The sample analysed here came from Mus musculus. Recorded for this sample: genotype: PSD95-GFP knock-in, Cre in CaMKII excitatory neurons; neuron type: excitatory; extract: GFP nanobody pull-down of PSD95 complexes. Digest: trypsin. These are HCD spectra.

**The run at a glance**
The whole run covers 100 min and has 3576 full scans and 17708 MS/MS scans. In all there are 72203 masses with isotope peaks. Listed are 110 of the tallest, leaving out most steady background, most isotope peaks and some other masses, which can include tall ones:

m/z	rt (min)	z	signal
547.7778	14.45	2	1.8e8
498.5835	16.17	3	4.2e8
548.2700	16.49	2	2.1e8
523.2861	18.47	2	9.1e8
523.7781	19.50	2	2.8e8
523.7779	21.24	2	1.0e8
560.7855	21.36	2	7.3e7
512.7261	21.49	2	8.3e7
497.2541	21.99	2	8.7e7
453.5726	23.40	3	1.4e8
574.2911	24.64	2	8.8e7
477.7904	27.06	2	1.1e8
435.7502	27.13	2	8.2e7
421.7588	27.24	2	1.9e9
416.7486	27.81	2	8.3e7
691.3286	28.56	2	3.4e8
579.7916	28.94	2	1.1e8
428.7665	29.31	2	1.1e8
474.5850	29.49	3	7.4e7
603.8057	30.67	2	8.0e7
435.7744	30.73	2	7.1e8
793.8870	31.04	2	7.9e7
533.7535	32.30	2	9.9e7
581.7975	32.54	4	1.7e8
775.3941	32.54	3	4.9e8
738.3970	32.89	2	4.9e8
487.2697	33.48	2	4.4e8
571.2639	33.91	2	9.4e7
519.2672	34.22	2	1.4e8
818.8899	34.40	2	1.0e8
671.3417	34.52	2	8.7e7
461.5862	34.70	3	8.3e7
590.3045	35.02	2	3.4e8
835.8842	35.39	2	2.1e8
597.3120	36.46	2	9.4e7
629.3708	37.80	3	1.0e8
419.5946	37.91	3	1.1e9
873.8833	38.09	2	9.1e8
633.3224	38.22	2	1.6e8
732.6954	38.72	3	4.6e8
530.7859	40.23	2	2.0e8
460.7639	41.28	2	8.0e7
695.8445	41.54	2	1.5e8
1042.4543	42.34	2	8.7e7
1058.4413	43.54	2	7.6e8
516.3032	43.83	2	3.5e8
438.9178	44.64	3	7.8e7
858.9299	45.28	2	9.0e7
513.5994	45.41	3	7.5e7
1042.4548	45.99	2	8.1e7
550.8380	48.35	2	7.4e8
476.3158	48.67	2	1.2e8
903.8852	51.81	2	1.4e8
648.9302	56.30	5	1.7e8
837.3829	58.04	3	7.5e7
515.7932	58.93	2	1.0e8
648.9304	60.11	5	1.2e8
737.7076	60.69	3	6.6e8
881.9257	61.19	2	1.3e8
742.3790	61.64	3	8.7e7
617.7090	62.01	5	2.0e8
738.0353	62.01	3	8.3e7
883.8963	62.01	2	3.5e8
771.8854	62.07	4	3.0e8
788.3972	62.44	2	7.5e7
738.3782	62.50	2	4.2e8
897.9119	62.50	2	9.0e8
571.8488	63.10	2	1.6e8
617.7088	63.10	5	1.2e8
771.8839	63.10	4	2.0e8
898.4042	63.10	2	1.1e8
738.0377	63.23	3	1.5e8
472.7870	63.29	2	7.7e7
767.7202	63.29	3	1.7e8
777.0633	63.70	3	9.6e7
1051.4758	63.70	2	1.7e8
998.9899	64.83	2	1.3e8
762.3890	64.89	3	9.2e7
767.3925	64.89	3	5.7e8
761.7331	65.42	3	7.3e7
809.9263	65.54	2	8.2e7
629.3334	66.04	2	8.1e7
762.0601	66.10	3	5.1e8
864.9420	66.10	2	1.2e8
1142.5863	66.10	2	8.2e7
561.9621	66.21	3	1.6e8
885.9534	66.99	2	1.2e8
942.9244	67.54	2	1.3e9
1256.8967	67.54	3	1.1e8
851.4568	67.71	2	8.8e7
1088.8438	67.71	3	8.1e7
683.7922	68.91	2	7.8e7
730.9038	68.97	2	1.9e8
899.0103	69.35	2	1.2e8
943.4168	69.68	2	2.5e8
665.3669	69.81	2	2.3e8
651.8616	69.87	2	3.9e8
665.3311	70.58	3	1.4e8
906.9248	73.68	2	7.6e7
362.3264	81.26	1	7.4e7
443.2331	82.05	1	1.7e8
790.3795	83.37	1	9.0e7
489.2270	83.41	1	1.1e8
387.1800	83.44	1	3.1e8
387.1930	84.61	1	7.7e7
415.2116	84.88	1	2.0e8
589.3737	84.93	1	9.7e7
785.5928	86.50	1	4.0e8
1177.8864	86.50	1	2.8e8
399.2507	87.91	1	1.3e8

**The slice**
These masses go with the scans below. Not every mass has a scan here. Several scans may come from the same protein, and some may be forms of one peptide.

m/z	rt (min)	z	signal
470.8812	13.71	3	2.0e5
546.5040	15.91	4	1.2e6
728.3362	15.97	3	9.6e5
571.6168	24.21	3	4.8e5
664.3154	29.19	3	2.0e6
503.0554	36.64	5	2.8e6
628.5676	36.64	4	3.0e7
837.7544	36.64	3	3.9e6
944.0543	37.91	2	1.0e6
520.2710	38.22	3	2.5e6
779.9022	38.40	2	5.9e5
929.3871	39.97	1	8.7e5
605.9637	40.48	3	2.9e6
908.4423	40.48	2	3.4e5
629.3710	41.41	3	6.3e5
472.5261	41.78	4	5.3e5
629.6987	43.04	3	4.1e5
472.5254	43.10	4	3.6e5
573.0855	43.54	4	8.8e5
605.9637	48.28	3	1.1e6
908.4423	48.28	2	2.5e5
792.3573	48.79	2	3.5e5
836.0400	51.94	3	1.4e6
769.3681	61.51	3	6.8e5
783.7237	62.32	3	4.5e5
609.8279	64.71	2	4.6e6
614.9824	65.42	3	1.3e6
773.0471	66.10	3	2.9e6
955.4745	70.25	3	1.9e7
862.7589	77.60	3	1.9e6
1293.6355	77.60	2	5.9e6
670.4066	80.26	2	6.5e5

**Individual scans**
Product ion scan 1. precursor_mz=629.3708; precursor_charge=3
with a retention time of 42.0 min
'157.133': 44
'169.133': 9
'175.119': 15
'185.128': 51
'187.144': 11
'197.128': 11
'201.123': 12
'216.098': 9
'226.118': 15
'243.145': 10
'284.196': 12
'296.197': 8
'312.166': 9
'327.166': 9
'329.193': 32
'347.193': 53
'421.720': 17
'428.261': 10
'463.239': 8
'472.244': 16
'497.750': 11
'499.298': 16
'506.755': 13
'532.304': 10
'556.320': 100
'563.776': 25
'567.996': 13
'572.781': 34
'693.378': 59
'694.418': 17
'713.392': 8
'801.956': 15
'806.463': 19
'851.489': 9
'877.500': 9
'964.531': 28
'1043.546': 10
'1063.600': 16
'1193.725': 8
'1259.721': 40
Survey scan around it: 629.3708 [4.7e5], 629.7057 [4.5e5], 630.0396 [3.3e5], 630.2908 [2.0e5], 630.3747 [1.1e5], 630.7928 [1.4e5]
Fragment ions:
157.13  a2
169.13  internal PV-CO
175.12  y1
185.13  b2
197.13  internal PV
201.12  internal VT
216.10  internal TN
243.15  internal NK
284.20  b3
296.20  internal PVV
312.17  y3-NH3
329.19  y3
347.19  y7++
428.26  y4
499.30  y5
532.30  y11++
556.32  y6
568.00  y17+++
693.38  y7
801.96  y16++
806.46  y8
851.49  y17++
877.50  y9
964.53  y10
1063.60  y11
1193.73  b12
1259.72  y13
Proposed sequence: ALVTNKPVVSALHGAVPGR (confidence 0.99)

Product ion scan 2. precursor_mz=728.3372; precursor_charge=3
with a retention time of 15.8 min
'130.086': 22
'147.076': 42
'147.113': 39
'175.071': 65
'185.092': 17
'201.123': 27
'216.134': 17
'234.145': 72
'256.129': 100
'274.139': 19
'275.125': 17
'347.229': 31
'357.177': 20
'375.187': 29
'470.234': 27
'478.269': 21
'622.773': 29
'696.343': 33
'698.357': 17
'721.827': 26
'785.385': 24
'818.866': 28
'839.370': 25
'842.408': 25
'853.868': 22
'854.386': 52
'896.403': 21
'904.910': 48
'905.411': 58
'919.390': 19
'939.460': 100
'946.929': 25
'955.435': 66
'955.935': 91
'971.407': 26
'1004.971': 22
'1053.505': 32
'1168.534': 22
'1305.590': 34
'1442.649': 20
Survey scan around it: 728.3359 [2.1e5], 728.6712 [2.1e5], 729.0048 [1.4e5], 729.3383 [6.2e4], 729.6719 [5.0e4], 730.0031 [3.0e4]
Fragment ions:
130.09  y1-NH3
147.08  a2
147.11  y1
175.07  b2
201.12  internal VT
216.13  y2-H2O
234.15  y2
256.13  b3-H2O
274.14  b3
275.13  internal HH
347.23  y3
357.18  b4-H2O
375.19  b4
470.23  y9++
478.27  y4
622.77  b12++
698.36  y6
721.83  y13++
785.39  y7
818.87  y15++
842.41  y8
854.39  y16++
896.40  y17-NH3++
904.91  y17++
905.41  y17++ iso1
939.46  y9
946.93  y18-NH3++
955.44  y18++
955.94  y18++ iso1
1004.97  y19++
1053.51  y10
1168.53  y11
1305.59  y12
1442.65  y13
Proposed sequence: SSVTTAGHHHN[+0.9840]NPGSGYMLSK (confidence 0.90) / SSVTTAGHHHNN[+0.9840]PGSGYMLSK (confidence 0.10)
Localization is not certain.

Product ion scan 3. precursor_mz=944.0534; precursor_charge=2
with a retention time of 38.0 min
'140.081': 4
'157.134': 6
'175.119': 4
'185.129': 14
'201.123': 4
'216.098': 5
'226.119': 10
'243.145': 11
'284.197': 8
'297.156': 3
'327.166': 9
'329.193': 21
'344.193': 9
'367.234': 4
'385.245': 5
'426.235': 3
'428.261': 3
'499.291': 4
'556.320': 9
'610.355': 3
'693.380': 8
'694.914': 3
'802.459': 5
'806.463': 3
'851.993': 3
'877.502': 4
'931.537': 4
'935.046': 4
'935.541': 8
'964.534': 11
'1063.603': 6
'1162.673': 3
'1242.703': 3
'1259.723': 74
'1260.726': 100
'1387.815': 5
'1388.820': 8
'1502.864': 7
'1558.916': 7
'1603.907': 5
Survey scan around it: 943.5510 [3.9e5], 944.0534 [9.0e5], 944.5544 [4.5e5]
Against scan 1, this peptide measures about 1.00 Da heavier. Recurring here: scan 1's y4, y6, y7, y8, y9, y10, y11 and y13. Moved by the same mass, divided by the ion's charge: that scan's y17++ to 851.99.
Fragment ions:
157.13  a2
175.12  y1
185.13  b2
201.12  internal VT
284.20  b3
329.19  y3
367.23  b4-H2O
385.25  b4
428.26  y4
556.32  y6
610.36  b6-H2O
693.38  y7
806.46  y8
851.99  y17++
877.50  y9
935.05  prec-H2O++
935.54  prec-NH3++
964.53  y10
1063.60  y11
1162.67  y12
1242.70  y13-NH3
1259.72  y13
1260.73  y13 iso1
1387.82  y14
1388.82  y14 iso1
1603.91  y16
Proposed sequence: ALVTN[+0.9840]KPVVSALHGAVPGR (confidence 0.60) / ALVTNKPVVSALHGAVPGR as its M+1 isotope (confidence 0.30)
Deamidation and a 13C precursor both add about 1 Da.

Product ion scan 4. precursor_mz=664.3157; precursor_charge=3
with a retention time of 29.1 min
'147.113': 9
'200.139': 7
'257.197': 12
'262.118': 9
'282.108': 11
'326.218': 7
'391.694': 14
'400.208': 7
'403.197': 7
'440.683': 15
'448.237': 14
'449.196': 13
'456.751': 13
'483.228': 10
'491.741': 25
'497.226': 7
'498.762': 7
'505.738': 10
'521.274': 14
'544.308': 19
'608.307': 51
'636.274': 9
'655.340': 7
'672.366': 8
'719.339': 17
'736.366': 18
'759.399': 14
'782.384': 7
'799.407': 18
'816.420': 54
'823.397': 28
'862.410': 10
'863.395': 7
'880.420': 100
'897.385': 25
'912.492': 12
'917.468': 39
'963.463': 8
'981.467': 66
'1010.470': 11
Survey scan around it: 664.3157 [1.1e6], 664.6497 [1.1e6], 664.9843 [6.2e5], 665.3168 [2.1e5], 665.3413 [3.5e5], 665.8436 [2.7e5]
Fragment ions: -
Proposed sequence: unidentified

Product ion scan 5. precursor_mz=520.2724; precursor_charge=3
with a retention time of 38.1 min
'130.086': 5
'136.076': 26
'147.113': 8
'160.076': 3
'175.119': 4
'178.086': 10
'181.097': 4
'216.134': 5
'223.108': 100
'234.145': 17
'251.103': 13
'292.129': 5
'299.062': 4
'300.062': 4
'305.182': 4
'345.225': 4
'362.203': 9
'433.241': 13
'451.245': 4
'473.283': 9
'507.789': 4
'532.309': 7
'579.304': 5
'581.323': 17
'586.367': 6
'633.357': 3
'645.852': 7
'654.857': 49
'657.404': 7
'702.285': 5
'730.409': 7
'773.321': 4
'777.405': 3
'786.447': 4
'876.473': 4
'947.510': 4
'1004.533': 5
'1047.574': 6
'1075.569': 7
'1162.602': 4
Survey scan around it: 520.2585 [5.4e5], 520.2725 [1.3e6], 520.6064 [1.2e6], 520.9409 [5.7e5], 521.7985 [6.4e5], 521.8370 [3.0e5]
Fragment ions:
130.09  y1-NH3
136.08  Y immonium
147.11  y1
216.13  y2-H2O
223.11  a2
234.15  y2
251.10  b2
305.18  y3
362.20  y4
433.24  y5
451.25  internal FFR
507.79  y10++
532.31  y6
579.30  internal FFRQ
581.32  y11++
633.36  y7
645.85  y12-H2O++
654.86  y12++
730.41  y8
Proposed sequence: SYFFRQPTVAGASK (confidence 0.99)

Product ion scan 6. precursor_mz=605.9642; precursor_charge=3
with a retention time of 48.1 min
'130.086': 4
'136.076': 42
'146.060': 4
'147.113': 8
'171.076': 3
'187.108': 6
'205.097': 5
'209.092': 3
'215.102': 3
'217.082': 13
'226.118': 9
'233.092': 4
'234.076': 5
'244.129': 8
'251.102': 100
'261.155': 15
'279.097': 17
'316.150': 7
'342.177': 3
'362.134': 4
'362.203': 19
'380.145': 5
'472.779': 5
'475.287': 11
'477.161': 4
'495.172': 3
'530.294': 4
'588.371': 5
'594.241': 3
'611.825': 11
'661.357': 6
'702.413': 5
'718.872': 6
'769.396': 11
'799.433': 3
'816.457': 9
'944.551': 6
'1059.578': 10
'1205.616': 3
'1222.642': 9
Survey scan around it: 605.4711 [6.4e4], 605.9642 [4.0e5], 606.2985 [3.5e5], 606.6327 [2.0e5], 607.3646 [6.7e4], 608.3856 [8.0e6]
Fragment ions:
130.09  y1-NH3
136.08  Y immonium
147.11  y1
187.11  internal DV-CO
215.10  internal DV
217.08  internal TD
244.13  y2-NH3
251.10  a2
261.16  y2
279.10  b2
316.15  internal TDV
342.18  internal NNL
362.13  b3-H2O
362.20  y3
380.15  b3
472.78  y8++
475.29  y4
477.16  b4-H2O
495.17  b4
530.29  y9++
588.37  y5
594.24  b5
611.83  y10++
661.36  y11++
702.41  y6
718.87  y12++
769.40  y13++
799.43  y7-NH3
816.46  y7
944.55  y8
1059.58  y9
1205.62  y10-NH3
1222.64  y10
Proposed sequence: N[+0.9840]YTDVYDKNNLLTNK (confidence 0.98)

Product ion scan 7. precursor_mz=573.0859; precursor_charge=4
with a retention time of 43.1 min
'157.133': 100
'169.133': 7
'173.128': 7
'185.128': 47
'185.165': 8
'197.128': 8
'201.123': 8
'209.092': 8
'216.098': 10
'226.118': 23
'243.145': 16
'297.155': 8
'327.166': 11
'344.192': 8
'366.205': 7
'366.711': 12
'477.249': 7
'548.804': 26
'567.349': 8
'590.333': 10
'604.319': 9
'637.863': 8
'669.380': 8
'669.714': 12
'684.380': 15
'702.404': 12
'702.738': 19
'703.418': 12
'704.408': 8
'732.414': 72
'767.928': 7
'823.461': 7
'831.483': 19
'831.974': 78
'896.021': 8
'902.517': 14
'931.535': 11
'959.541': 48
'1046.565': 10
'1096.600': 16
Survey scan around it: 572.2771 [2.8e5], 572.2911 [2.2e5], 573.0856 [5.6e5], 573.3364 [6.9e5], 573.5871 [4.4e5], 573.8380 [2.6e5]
Compared with scan 1, this peptide measures about 403.22 Da heavier. Shared peaks include scan 1's b2. Moved by the same mass: that scan's y3 to 732.41 (y6 here), y4 to 831.48 (y7 here), y5 to 902.52 (y8 here), y6 to 959.54 (y9 here), y7 to 1096.60 (y10 here).
Fragment ions:
157.13  a2
169.13  internal PV-CO
173.13  internal VT-CO
185.13  b2
197.13  internal PV
201.12  internal VT
216.10  internal TN
243.15  internal NK
344.19  internal TNK
366.21  y10+++
366.71  y6++
548.80  y10++
567.35  internal PVVSAL
669.38  y19+++
669.71  y19+++ iso1
684.38  y13++
702.40  y20+++
702.74  y20+++ iso1
732.41  y6
823.46  y16-NH3++
831.48  y7
831.97  y16++
896.02  y17++
902.52  y8
959.54  y9
1096.60  y10
Proposed sequence: ALVTNKPVVSALHGAVPGRFQK (confidence 0.90)

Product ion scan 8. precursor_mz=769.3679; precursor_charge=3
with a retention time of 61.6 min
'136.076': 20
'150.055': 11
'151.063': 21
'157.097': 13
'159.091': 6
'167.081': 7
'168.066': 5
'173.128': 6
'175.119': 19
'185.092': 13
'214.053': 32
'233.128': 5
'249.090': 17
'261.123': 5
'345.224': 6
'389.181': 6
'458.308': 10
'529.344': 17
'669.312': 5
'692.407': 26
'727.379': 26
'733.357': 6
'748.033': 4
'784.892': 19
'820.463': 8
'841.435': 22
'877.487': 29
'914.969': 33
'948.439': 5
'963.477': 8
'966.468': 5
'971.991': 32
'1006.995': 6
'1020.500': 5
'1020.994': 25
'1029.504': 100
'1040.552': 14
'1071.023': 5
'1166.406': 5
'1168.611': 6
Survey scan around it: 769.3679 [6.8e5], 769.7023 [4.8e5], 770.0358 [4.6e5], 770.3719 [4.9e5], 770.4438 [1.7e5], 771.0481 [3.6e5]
Fragment ions:
136.08  Y immonium
175.12  y1
185.09  b2-CH4SO
249.09  b2
345.22  y3
458.31  y4
529.34  y5
692.41  y6
727.38  y12++
748.03  prec-CH4SO+++
784.89  y13++
820.46  y7
841.44  y14++
877.49  y8
914.97  y15++
963.48  y16-NH3++
971.99  y16++
1020.50  y17-H2O++
1020.99  y17-NH3++
1029.50  y17++
1040.55  y9
1168.61  y10
Proposed sequence: TM[+15.9949]N[+0.9840]NFLDREQYGQYALAVR (confidence 0.95)

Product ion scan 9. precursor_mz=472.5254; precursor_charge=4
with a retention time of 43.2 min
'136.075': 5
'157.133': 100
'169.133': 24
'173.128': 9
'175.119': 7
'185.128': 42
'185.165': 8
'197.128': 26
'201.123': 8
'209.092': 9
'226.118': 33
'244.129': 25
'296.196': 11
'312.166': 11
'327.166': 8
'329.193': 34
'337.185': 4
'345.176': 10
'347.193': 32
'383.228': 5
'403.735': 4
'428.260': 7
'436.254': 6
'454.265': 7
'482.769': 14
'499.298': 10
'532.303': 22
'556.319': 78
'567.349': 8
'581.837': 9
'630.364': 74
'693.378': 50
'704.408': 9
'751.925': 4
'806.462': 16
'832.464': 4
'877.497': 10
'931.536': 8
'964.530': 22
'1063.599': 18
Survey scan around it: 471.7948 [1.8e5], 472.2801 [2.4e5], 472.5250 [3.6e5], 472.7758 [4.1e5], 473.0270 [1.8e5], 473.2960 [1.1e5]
Against scan 1, this peptide measures about 0.98 Da heavier. Recurring here: scan 1's y6, y7, y7++, y8, y9, y10, y11 and y11++.
Fragment ions:
157.13  a2
169.13  internal PV-CO
173.13  internal VT-CO
175.12  y1
185.13  b2
197.13  internal PV
201.12  internal VT
244.13  internal N[+0.9840]K
296.20  internal PVV
312.17  y3-NH3
327.17  internal TN[+0.9840]K-H2O
329.19  y3
345.18  internal TN[+0.9840]K
347.19  y7++
383.23  internal PVVS
403.74  y8++
428.26  y4
454.27  internal PVVSA
482.77  y10++
499.30  y5
532.30  y11++
556.32  y6
567.35  internal PVVSAL
581.84  y12++
630.36  y13++
693.38  y7
751.93  y15++
806.46  y8
877.50  y9
964.53  y10
1063.60  y11
Proposed sequence: ALVTN[+0.9840]KPVVSALHGAVPGR (confidence 0.95)

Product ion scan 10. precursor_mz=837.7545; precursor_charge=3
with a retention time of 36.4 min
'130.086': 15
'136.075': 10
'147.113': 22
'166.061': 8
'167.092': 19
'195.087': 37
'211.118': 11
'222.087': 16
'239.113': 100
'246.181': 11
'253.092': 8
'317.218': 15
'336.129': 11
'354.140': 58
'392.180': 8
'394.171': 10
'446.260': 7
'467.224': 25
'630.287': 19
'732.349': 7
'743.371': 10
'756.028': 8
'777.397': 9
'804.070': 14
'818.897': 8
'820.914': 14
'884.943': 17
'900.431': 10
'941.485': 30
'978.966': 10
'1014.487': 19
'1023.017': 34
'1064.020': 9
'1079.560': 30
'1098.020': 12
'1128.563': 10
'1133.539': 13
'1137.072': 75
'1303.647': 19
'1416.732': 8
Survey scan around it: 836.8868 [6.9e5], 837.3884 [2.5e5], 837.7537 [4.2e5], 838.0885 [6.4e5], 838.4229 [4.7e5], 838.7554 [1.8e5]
Fragment ions:
130.09  y1-NH3
136.08  Y immonium
147.11  y1
211.12  a2
239.11  b2
246.18  y2
253.09  internal HD
317.22  y3
336.13  b3-H2O
354.14  b3
392.18  internal DLY
446.26  y4
467.22  b4
630.29  b5
743.37  b6
777.40  y13++
804.07  y20+++
820.91  y14++
884.94  y15++
941.49  y16++
1023.02  y17++
1079.56  y18++
1098.02  b18++
1128.56  y19-NH3++
1133.54  b19++
1137.07  y19++
1303.65  y11
1416.73  y12
Proposed sequence: THDLYIQSHISENREEIEAVK (confidence 0.99)

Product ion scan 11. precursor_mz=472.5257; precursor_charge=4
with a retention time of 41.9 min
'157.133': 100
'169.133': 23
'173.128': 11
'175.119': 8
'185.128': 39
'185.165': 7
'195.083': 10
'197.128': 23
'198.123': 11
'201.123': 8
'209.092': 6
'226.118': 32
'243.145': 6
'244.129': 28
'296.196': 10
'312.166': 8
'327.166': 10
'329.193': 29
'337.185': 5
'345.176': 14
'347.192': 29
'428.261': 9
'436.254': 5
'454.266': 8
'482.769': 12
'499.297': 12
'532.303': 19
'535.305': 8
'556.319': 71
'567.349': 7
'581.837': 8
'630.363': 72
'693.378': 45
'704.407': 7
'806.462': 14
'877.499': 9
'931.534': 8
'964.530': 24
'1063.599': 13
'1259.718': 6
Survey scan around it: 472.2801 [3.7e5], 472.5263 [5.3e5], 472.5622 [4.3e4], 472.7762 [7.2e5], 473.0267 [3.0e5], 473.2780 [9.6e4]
Same precursor as scan 9. The peaks in common include that scan's y8, y9, y10, y10++, y11, y11++, y12++ and y13++.
Fragment ions:
157.13  a2
169.13  internal PV-CO
173.13  internal VT-CO
175.12  y1
185.13  b2
197.13  internal PV
201.12  internal VT
244.13  internal N[+0.9840]K
296.20  internal PVV
312.17  y3-NH3
327.17  internal TN[+0.9840]K-H2O
329.19  y3
345.18  internal TN[+0.9840]K
347.19  y7++
428.26  y4
454.27  internal PVVSA
482.77  y10++
499.30  y5
532.30  y11++
535.31  y16+++
556.32  y6
567.35  internal PVVSAL
581.84  y12++
630.36  y13++
693.38  y7
806.46  y8
877.50  y9
964.53  y10
1063.60  y11
1259.72  y13
Proposed sequence: ALVTN[+0.9840]KPVVSALHGAVPGR (confidence 0.90)

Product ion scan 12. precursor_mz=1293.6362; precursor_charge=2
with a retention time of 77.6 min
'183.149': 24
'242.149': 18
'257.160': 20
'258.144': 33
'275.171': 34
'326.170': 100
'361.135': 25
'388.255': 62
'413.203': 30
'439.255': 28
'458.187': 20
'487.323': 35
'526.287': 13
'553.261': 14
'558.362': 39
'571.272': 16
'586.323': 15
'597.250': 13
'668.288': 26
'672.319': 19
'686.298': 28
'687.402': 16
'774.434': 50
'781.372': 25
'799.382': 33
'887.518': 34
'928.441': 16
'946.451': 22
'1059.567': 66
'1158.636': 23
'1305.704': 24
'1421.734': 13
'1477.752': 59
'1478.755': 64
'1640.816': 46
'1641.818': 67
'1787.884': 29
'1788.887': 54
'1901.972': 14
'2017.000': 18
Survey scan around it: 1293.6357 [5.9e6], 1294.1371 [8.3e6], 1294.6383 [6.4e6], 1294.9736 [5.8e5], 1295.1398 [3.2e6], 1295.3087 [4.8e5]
Fragment ions:
242.15  internal IQ
257.16  y2-H2O
258.14  y2-NH3
275.17  y2
326.17  internal PID
361.14  b4
388.26  y3
413.20  internal DSPI
439.26  internal PIDL
458.19  b5
487.32  y4
553.26  b6-H2O
558.36  y5
571.27  b6
586.32  internal PIDLF
668.29  b7-H2O
686.30  b7
687.40  y6
774.43  y7
781.37  b8-H2O
799.38  b8
887.52  y8
928.44  b9-H2O
946.45  b9
1059.57  y10
1158.64  y11
1305.70  y12
1477.75  y14
1478.76  y14 iso1
1640.82  y15
1641.82  y15 iso1
1787.88  y16
1788.89  y16 iso1
Proposed sequence: ASDSPIDLFYGDFVGDISEAVIQK (confidence 0.99)

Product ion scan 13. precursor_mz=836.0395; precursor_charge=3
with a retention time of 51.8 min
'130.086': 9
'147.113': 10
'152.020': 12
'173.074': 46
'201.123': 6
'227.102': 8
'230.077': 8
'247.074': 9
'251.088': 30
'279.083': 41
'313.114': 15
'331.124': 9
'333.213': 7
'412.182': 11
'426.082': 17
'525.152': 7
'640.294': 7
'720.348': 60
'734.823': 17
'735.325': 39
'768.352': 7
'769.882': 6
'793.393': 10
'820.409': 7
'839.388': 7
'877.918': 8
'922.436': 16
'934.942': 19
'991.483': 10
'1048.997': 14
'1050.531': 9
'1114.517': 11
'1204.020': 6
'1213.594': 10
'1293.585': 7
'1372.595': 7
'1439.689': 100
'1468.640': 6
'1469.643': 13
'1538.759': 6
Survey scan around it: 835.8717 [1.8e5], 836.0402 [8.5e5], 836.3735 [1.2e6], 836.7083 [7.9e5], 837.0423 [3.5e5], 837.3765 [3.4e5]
Fragment ions:
130.09  y1-NH3
147.11  y1
201.12  internal TV
227.10  internal PE
230.08  internal ND
313.11  internal NDT-H2O
331.12  internal NDT
333.21  y3
720.35  y12++
769.88  y13++
793.39  y7
820.41  y14++
877.92  y15++
922.44  y8
934.94  y16++
991.48  y17++
1049.00  y18++
1050.53  y9
1213.59  y10
1439.69  y12
1538.76  y13
Proposed sequence: VC[+57.0215]M[+15.9949]DLNDTVPEYKETTEESVK as its M+3 isotope (confidence 0.90)

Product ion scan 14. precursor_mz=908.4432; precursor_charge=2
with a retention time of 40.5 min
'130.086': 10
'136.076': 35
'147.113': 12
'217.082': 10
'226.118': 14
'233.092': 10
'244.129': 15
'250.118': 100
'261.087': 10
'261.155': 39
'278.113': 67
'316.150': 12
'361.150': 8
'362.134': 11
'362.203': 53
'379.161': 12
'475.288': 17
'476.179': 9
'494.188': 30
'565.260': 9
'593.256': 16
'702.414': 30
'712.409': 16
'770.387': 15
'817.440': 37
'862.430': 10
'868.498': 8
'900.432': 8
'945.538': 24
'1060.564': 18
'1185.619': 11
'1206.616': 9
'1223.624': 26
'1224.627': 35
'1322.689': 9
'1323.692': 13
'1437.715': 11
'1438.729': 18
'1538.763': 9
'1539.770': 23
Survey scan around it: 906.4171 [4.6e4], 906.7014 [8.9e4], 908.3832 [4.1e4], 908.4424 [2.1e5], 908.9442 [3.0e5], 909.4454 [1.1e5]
The same neutral mass as scan 6, at another charge, but 8 min earlier. A modification may sit on another residue here, which would move the fragments between the two sites. The peaks in common include that scan's y1, y2, y3, y4 and y6.
Fragment ions:
130.09  y1-NH3
136.08  Y immonium
147.11  y1
217.08  internal TD
244.13  y2-NH3
250.12  a2
261.09  b2-NH3
261.16  y2
278.11  b2
316.15  internal TDV
361.15  b3-H2O
362.13  b3-NH3
362.20  y3
379.16  b3
475.29  y4
476.18  b4-H2O
494.19  b4
565.26  a5
593.26  b5
702.41  y6
817.44  y7
945.54  y8
1060.56  y9
1223.62  y10
1224.63  y10 iso1
1322.69  y11
1323.69  y11 iso1
1437.72  y12
1438.73  y12 iso1
1538.76  y13
Proposed sequence: NYTDVYDKN[+0.9840]NLLTNK (confidence 0.95)

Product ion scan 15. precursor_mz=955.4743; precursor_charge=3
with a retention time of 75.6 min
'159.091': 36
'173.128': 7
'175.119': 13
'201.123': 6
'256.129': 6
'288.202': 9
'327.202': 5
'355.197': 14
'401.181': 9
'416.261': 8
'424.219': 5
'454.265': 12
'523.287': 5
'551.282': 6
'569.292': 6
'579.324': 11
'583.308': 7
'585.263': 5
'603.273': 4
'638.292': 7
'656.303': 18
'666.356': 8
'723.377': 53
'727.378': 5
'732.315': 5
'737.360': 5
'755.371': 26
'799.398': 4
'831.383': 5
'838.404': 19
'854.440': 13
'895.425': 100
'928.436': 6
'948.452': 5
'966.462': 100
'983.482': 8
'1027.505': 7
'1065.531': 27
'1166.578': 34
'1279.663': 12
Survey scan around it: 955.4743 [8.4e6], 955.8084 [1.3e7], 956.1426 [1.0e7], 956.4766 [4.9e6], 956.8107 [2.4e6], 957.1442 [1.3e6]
Fragment ions: -
Proposed sequence: no peptide assigned

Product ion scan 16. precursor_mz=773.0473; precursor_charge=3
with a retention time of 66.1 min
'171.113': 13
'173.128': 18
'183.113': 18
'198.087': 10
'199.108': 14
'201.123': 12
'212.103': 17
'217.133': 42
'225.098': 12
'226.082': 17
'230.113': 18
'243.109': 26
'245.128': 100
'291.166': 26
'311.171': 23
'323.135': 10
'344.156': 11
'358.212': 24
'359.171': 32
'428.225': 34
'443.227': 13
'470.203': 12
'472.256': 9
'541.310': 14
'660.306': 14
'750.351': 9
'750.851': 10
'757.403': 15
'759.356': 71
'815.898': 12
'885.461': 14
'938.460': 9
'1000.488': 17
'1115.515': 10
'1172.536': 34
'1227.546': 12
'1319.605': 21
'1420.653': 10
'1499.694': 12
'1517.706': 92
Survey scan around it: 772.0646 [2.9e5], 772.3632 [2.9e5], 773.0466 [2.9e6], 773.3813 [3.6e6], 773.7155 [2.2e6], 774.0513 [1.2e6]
Fragment ions:
171.11  internal PT-CO
173.13  a2
183.11  b2-H2O
199.11  internal PT
201.12  b2
212.10  internal NP
217.13  internal PF-CO
230.11  internal TQ
243.11  internal QN
245.13  internal PF
291.17  y3
311.17  b3-H2O
344.16  internal TQN
358.21  internal PFI
359.17  internal NPF
428.23  y4
443.23  b4
472.26  internal NPFI
541.31  y5
660.31  y12++
750.35  y14-H2O++
750.85  y14-H2O++ iso1
757.40  y7
759.36  y14++
815.90  y15++
885.46  y8
1000.49  y9
1115.52  y10
1172.54  y11
1319.61  y12
1420.65  y13
1499.69  y14-H2O
1517.71  y14
Proposed sequence: VTQNPFIPTFGDDQCLLHGSK (confidence 0.99)

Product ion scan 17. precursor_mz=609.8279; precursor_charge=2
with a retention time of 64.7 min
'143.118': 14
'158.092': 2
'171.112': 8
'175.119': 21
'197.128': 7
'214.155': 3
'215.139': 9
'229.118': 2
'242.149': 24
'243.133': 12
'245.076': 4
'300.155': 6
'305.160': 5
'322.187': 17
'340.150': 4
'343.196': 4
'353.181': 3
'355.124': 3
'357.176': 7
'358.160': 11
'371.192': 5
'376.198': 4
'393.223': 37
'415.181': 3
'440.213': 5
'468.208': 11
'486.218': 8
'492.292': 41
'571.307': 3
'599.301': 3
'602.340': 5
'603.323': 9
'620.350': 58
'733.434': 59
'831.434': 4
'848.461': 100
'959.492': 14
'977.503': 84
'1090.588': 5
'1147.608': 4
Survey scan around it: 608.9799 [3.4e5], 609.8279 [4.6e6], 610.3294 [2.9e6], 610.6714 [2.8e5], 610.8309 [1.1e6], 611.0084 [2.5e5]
Fragment ions:
214.16  a2
242.15  b2
343.20  a3
353.18  b3-H2O
371.19  b3
959.49  y8-H2O
977.50  y8
1090.59  y9
Proposed sequence: QIEVYKSHSK (confidence 0.90)

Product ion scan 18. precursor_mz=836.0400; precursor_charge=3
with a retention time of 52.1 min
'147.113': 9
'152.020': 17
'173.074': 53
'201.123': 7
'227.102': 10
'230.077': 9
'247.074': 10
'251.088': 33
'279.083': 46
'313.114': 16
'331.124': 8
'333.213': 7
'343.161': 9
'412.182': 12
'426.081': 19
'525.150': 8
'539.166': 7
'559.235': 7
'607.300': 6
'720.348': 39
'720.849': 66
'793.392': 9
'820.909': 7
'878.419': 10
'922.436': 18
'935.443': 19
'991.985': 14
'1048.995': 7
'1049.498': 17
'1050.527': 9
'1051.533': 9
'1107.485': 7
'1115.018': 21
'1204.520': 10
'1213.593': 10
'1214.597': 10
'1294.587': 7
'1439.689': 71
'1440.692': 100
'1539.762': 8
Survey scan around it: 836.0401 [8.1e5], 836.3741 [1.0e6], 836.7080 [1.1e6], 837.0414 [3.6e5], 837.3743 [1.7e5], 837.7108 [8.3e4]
Fragment ions:
147.11  y1
333.21  y3
607.30  y10++
720.35  y12++
720.85  y12++ iso1
793.39  y7
922.44  y8
1049.50  y18++
1050.53  y9
1051.53  y9 iso1
1213.59  y10
1214.60  y10 iso1
1439.69  y12
1440.69  y12 iso1
Proposed sequence: VC[+57.0215]M[+15.9949]DLN[+0.9840]DTVPEYKETTEESVK as its M+2 isotope (confidence 0.90)

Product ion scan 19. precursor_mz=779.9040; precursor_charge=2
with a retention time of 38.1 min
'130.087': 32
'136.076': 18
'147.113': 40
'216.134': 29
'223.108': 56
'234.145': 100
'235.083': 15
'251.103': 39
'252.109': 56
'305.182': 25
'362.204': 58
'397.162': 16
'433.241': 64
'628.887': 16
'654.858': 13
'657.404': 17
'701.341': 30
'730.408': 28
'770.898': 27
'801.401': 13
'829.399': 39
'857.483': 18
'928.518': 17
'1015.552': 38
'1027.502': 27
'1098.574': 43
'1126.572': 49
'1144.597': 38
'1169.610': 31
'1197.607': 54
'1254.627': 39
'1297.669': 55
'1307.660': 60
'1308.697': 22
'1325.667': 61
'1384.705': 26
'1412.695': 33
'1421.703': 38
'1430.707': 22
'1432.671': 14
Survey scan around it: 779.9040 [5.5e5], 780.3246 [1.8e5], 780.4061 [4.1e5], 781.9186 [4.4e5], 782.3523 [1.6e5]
Same neutral mass as scan 5, at another charge and at about the same time. Shared peaks include scan 5's b2, y1, y2, y3, y4, y5, y8 and y12++.
Fragment ions:
130.09  y1-NH3
136.08  Y immonium
147.11  y1
216.13  y2-H2O
223.11  a2
234.15  y2
251.10  b2
305.18  y3
362.20  y4
433.24  y5
654.86  y12++
701.34  b5
730.41  y8
770.90  prec-H2O++
801.40  a6
829.40  b6
1027.50  b8
1098.57  a9
1126.57  b9
1169.61  a10
1197.61  b10
1254.63  b11
1297.67  a12
1307.66  b12-H2O
1308.70  y12
1325.67  b12
1384.71  a13
1412.70  b13
Proposed sequence: SYFFRQPTVAGASK (confidence 0.99)

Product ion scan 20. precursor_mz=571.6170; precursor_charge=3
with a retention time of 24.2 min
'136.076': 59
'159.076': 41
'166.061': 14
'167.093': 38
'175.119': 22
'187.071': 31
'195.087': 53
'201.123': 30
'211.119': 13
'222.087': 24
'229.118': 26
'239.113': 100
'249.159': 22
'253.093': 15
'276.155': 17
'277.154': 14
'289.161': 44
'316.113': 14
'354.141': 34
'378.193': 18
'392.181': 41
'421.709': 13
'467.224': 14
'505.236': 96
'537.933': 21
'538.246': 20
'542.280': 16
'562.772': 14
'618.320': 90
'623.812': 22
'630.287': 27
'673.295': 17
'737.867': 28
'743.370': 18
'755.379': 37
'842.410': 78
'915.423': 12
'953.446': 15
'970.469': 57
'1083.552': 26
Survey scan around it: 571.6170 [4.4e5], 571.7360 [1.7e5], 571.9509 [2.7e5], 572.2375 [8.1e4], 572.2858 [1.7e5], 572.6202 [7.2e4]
Relative to scan 10, the neutral mass is about 798.41 Da lighter. Shared peaks include scan 10's b2, b3, b4, b5 and b6. Moved by the same mass, divided by the ion's charge: scan 10's y11 to 505.24 (y4 here), y12 to 618.32 (y5 here), y13++ to 378.19 (y6++ here), y14++ to 421.71 (y7++ here), y16++ to 542.28 (y9++ here).
Fragment ions:
136.08  Y immonium
175.12  y1
201.12  internal IS
211.12  a2
229.12  internal DL
239.11  b2
249.16  internal LY-CO
253.09  internal HD
277.15  internal LY
289.16  y2
354.14  b3
378.19  y6++
392.18  internal DLY
421.71  y7++
467.22  b4
505.24  y4
537.93  y13+++
542.28  y9++
618.32  y5
623.81  y10++
630.29  b5
737.87  y12++
743.37  b6
755.38  y6
842.41  y7
953.45  y8-NH3
970.47  y8
1083.55  y9
Proposed sequence: THDLYIQSHISENR (confidence 0.99)

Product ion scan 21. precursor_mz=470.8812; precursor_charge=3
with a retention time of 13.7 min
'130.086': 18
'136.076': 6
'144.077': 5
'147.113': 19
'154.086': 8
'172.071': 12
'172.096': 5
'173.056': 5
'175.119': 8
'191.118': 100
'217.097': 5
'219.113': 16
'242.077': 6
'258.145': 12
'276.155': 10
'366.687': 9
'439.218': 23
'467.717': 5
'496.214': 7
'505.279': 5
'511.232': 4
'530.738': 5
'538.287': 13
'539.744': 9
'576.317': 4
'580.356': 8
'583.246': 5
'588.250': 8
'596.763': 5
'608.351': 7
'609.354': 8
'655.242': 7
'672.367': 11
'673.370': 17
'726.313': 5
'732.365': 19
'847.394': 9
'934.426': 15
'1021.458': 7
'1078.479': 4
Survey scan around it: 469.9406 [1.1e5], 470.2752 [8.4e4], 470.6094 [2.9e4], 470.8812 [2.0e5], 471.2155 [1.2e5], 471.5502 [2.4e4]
Fragment ions:
130.09  y1-NH3
136.08  Y immonium
144.08  internal NG-CO
147.11  y1
172.07  internal NG
173.06  internal N[+0.9840]G
191.12  a2
219.11  b2
258.15  y2-H2O
276.16  y2
366.69  y6++
439.22  y3
467.72  y8++
511.23  y9++
530.74  y10-H2O++
538.29  y4
539.74  y10++
588.25  y11-NH3++
596.76  y11++
732.37  y6
847.39  y7
934.43  y8
1021.46  y9
1078.48  y10
Proposed sequence: AFNGSSN[+0.9840]GHVYEK (confidence 0.99)

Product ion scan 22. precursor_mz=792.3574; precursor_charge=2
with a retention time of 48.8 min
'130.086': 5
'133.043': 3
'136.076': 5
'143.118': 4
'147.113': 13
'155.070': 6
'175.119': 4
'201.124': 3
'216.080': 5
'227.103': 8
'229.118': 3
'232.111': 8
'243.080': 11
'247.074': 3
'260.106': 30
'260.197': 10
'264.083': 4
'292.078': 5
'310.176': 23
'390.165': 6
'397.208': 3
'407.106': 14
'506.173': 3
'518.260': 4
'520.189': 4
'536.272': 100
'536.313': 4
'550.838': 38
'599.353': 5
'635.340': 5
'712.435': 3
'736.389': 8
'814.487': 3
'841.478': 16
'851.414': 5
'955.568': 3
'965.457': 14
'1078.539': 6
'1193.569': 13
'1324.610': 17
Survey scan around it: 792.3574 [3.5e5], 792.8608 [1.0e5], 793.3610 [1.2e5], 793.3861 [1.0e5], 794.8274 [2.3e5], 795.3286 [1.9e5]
Fragment ions:
130.09  y1-NH3
133.04  C(cam) immonium
136.08  Y immonium
147.11  y1
201.12  internal TV
227.10  internal PE
229.12  internal DL
232.11  a2
247.07  internal MD
260.11  b2
264.08  internal C[+57.0215]M-CO
292.08  internal C[+57.0215]M
310.18  y2
390.17  internal PEY
407.11  internal C[+57.0215]MD
506.17  b4
518.26  y4-H2O
520.19  internal C[+57.0215]MDL
536.27  y4
635.34  y5
736.39  y6
851.41  y7
965.46  y8
1078.54  y9
1193.57  y10
1324.61  y11
Proposed sequence: VC[+57.0215]MDLNDTVPEYK (confidence 0.99)

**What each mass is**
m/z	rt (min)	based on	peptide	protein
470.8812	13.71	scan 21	AFNGSSN[+0.9840]GHVYEK	Grin2b
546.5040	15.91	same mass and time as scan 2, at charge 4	SSVTTAGHHHN[+0.9840]NPGSGYMLSK (site uncertain)	Grin2b
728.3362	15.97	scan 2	SSVTTAGHHHN[+0.9840]NPGSGYMLSK (site uncertain)	Grin2b
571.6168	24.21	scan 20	THDLYIQSHISENR	Gda
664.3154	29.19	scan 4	unknown	-
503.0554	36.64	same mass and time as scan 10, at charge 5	THDLYIQSHISENREEIEAVK	Gda
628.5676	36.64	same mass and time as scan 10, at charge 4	THDLYIQSHISENREEIEAVK	Gda
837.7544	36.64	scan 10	THDLYIQSHISENREEIEAVK	Gda
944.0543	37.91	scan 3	ALVTN[+0.9840]KPVVSALHGAVPGR (uncertain)	Grin2b
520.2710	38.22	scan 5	SYFFRQPTVAGASK	Grin2b
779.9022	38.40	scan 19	SYFFRQPTVAGASK	Grin2b
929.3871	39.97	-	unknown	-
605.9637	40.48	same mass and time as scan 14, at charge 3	NYTDVYDKN[+0.9840]NLLTNK	Gda
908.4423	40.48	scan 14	NYTDVYDKN[+0.9840]NLLTNK	Gda
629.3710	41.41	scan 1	ALVTNKPVVSALHGAVPGR	Grin2b
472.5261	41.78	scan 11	ALVTN[+0.9840]KPVVSALHGAVPGR	Grin2b
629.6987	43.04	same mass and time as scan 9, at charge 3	ALVTN[+0.9840]KPVVSALHGAVPGR	Grin2b
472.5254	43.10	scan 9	ALVTN[+0.9840]KPVVSALHGAVPGR	Grin2b
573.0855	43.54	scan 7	ALVTNKPVVSALHGAVPGRFQK	Grin2b
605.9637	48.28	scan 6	N[+0.9840]YTDVYDKNNLLTNK	Gda
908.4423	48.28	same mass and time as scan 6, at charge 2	N[+0.9840]YTDVYDKNNLLTNK	Gda
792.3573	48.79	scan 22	VC[+57.0215]MDLNDTVPEYK	Gda
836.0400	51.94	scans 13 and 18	VC[+57.0215]M[+15.9949]DLN[+0.9840]DTVPEYKETTEESVK as its M+2 isotope	Gda
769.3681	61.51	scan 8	TM[+15.9949]N[+0.9840]NFLDREQYGQYALAVR	DSG1 of Homo sapiens, a contaminant
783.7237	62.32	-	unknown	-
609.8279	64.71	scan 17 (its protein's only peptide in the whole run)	QIEVYKSHSK	Erc2 (rests on one peptide)
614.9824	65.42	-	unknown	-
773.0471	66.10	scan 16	VTQNPFIPTFGDDQCLLHGSK	Grin2b
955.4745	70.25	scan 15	unknown	-
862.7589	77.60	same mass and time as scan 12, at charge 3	ASDSPIDLFYGDFVGDISEAVIQK	Gda
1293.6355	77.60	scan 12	ASDSPIDLFYGDFVGDISEAVIQK	Gda
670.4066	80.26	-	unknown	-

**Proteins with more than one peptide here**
- Scans 1, 2, 3, 5, 7, 9, 11, 16, 19 and 21: 6 peptides of Glutamate receptor ionotropic, NMDA 2B (Grin2b, Q01097). These scans cover residues 1353-1373, 1380-1414, 1421-1442 and 1462-1474 of its 1482 residues.
- Scans 6, 10, 12, 13, 14, 18, 20 and 22: 6 peptides of Guanine deaminase (Gda, Q9R111). These scans cover residues 169-189, 232-252, 260-274 and 404-427 of its 454 residues.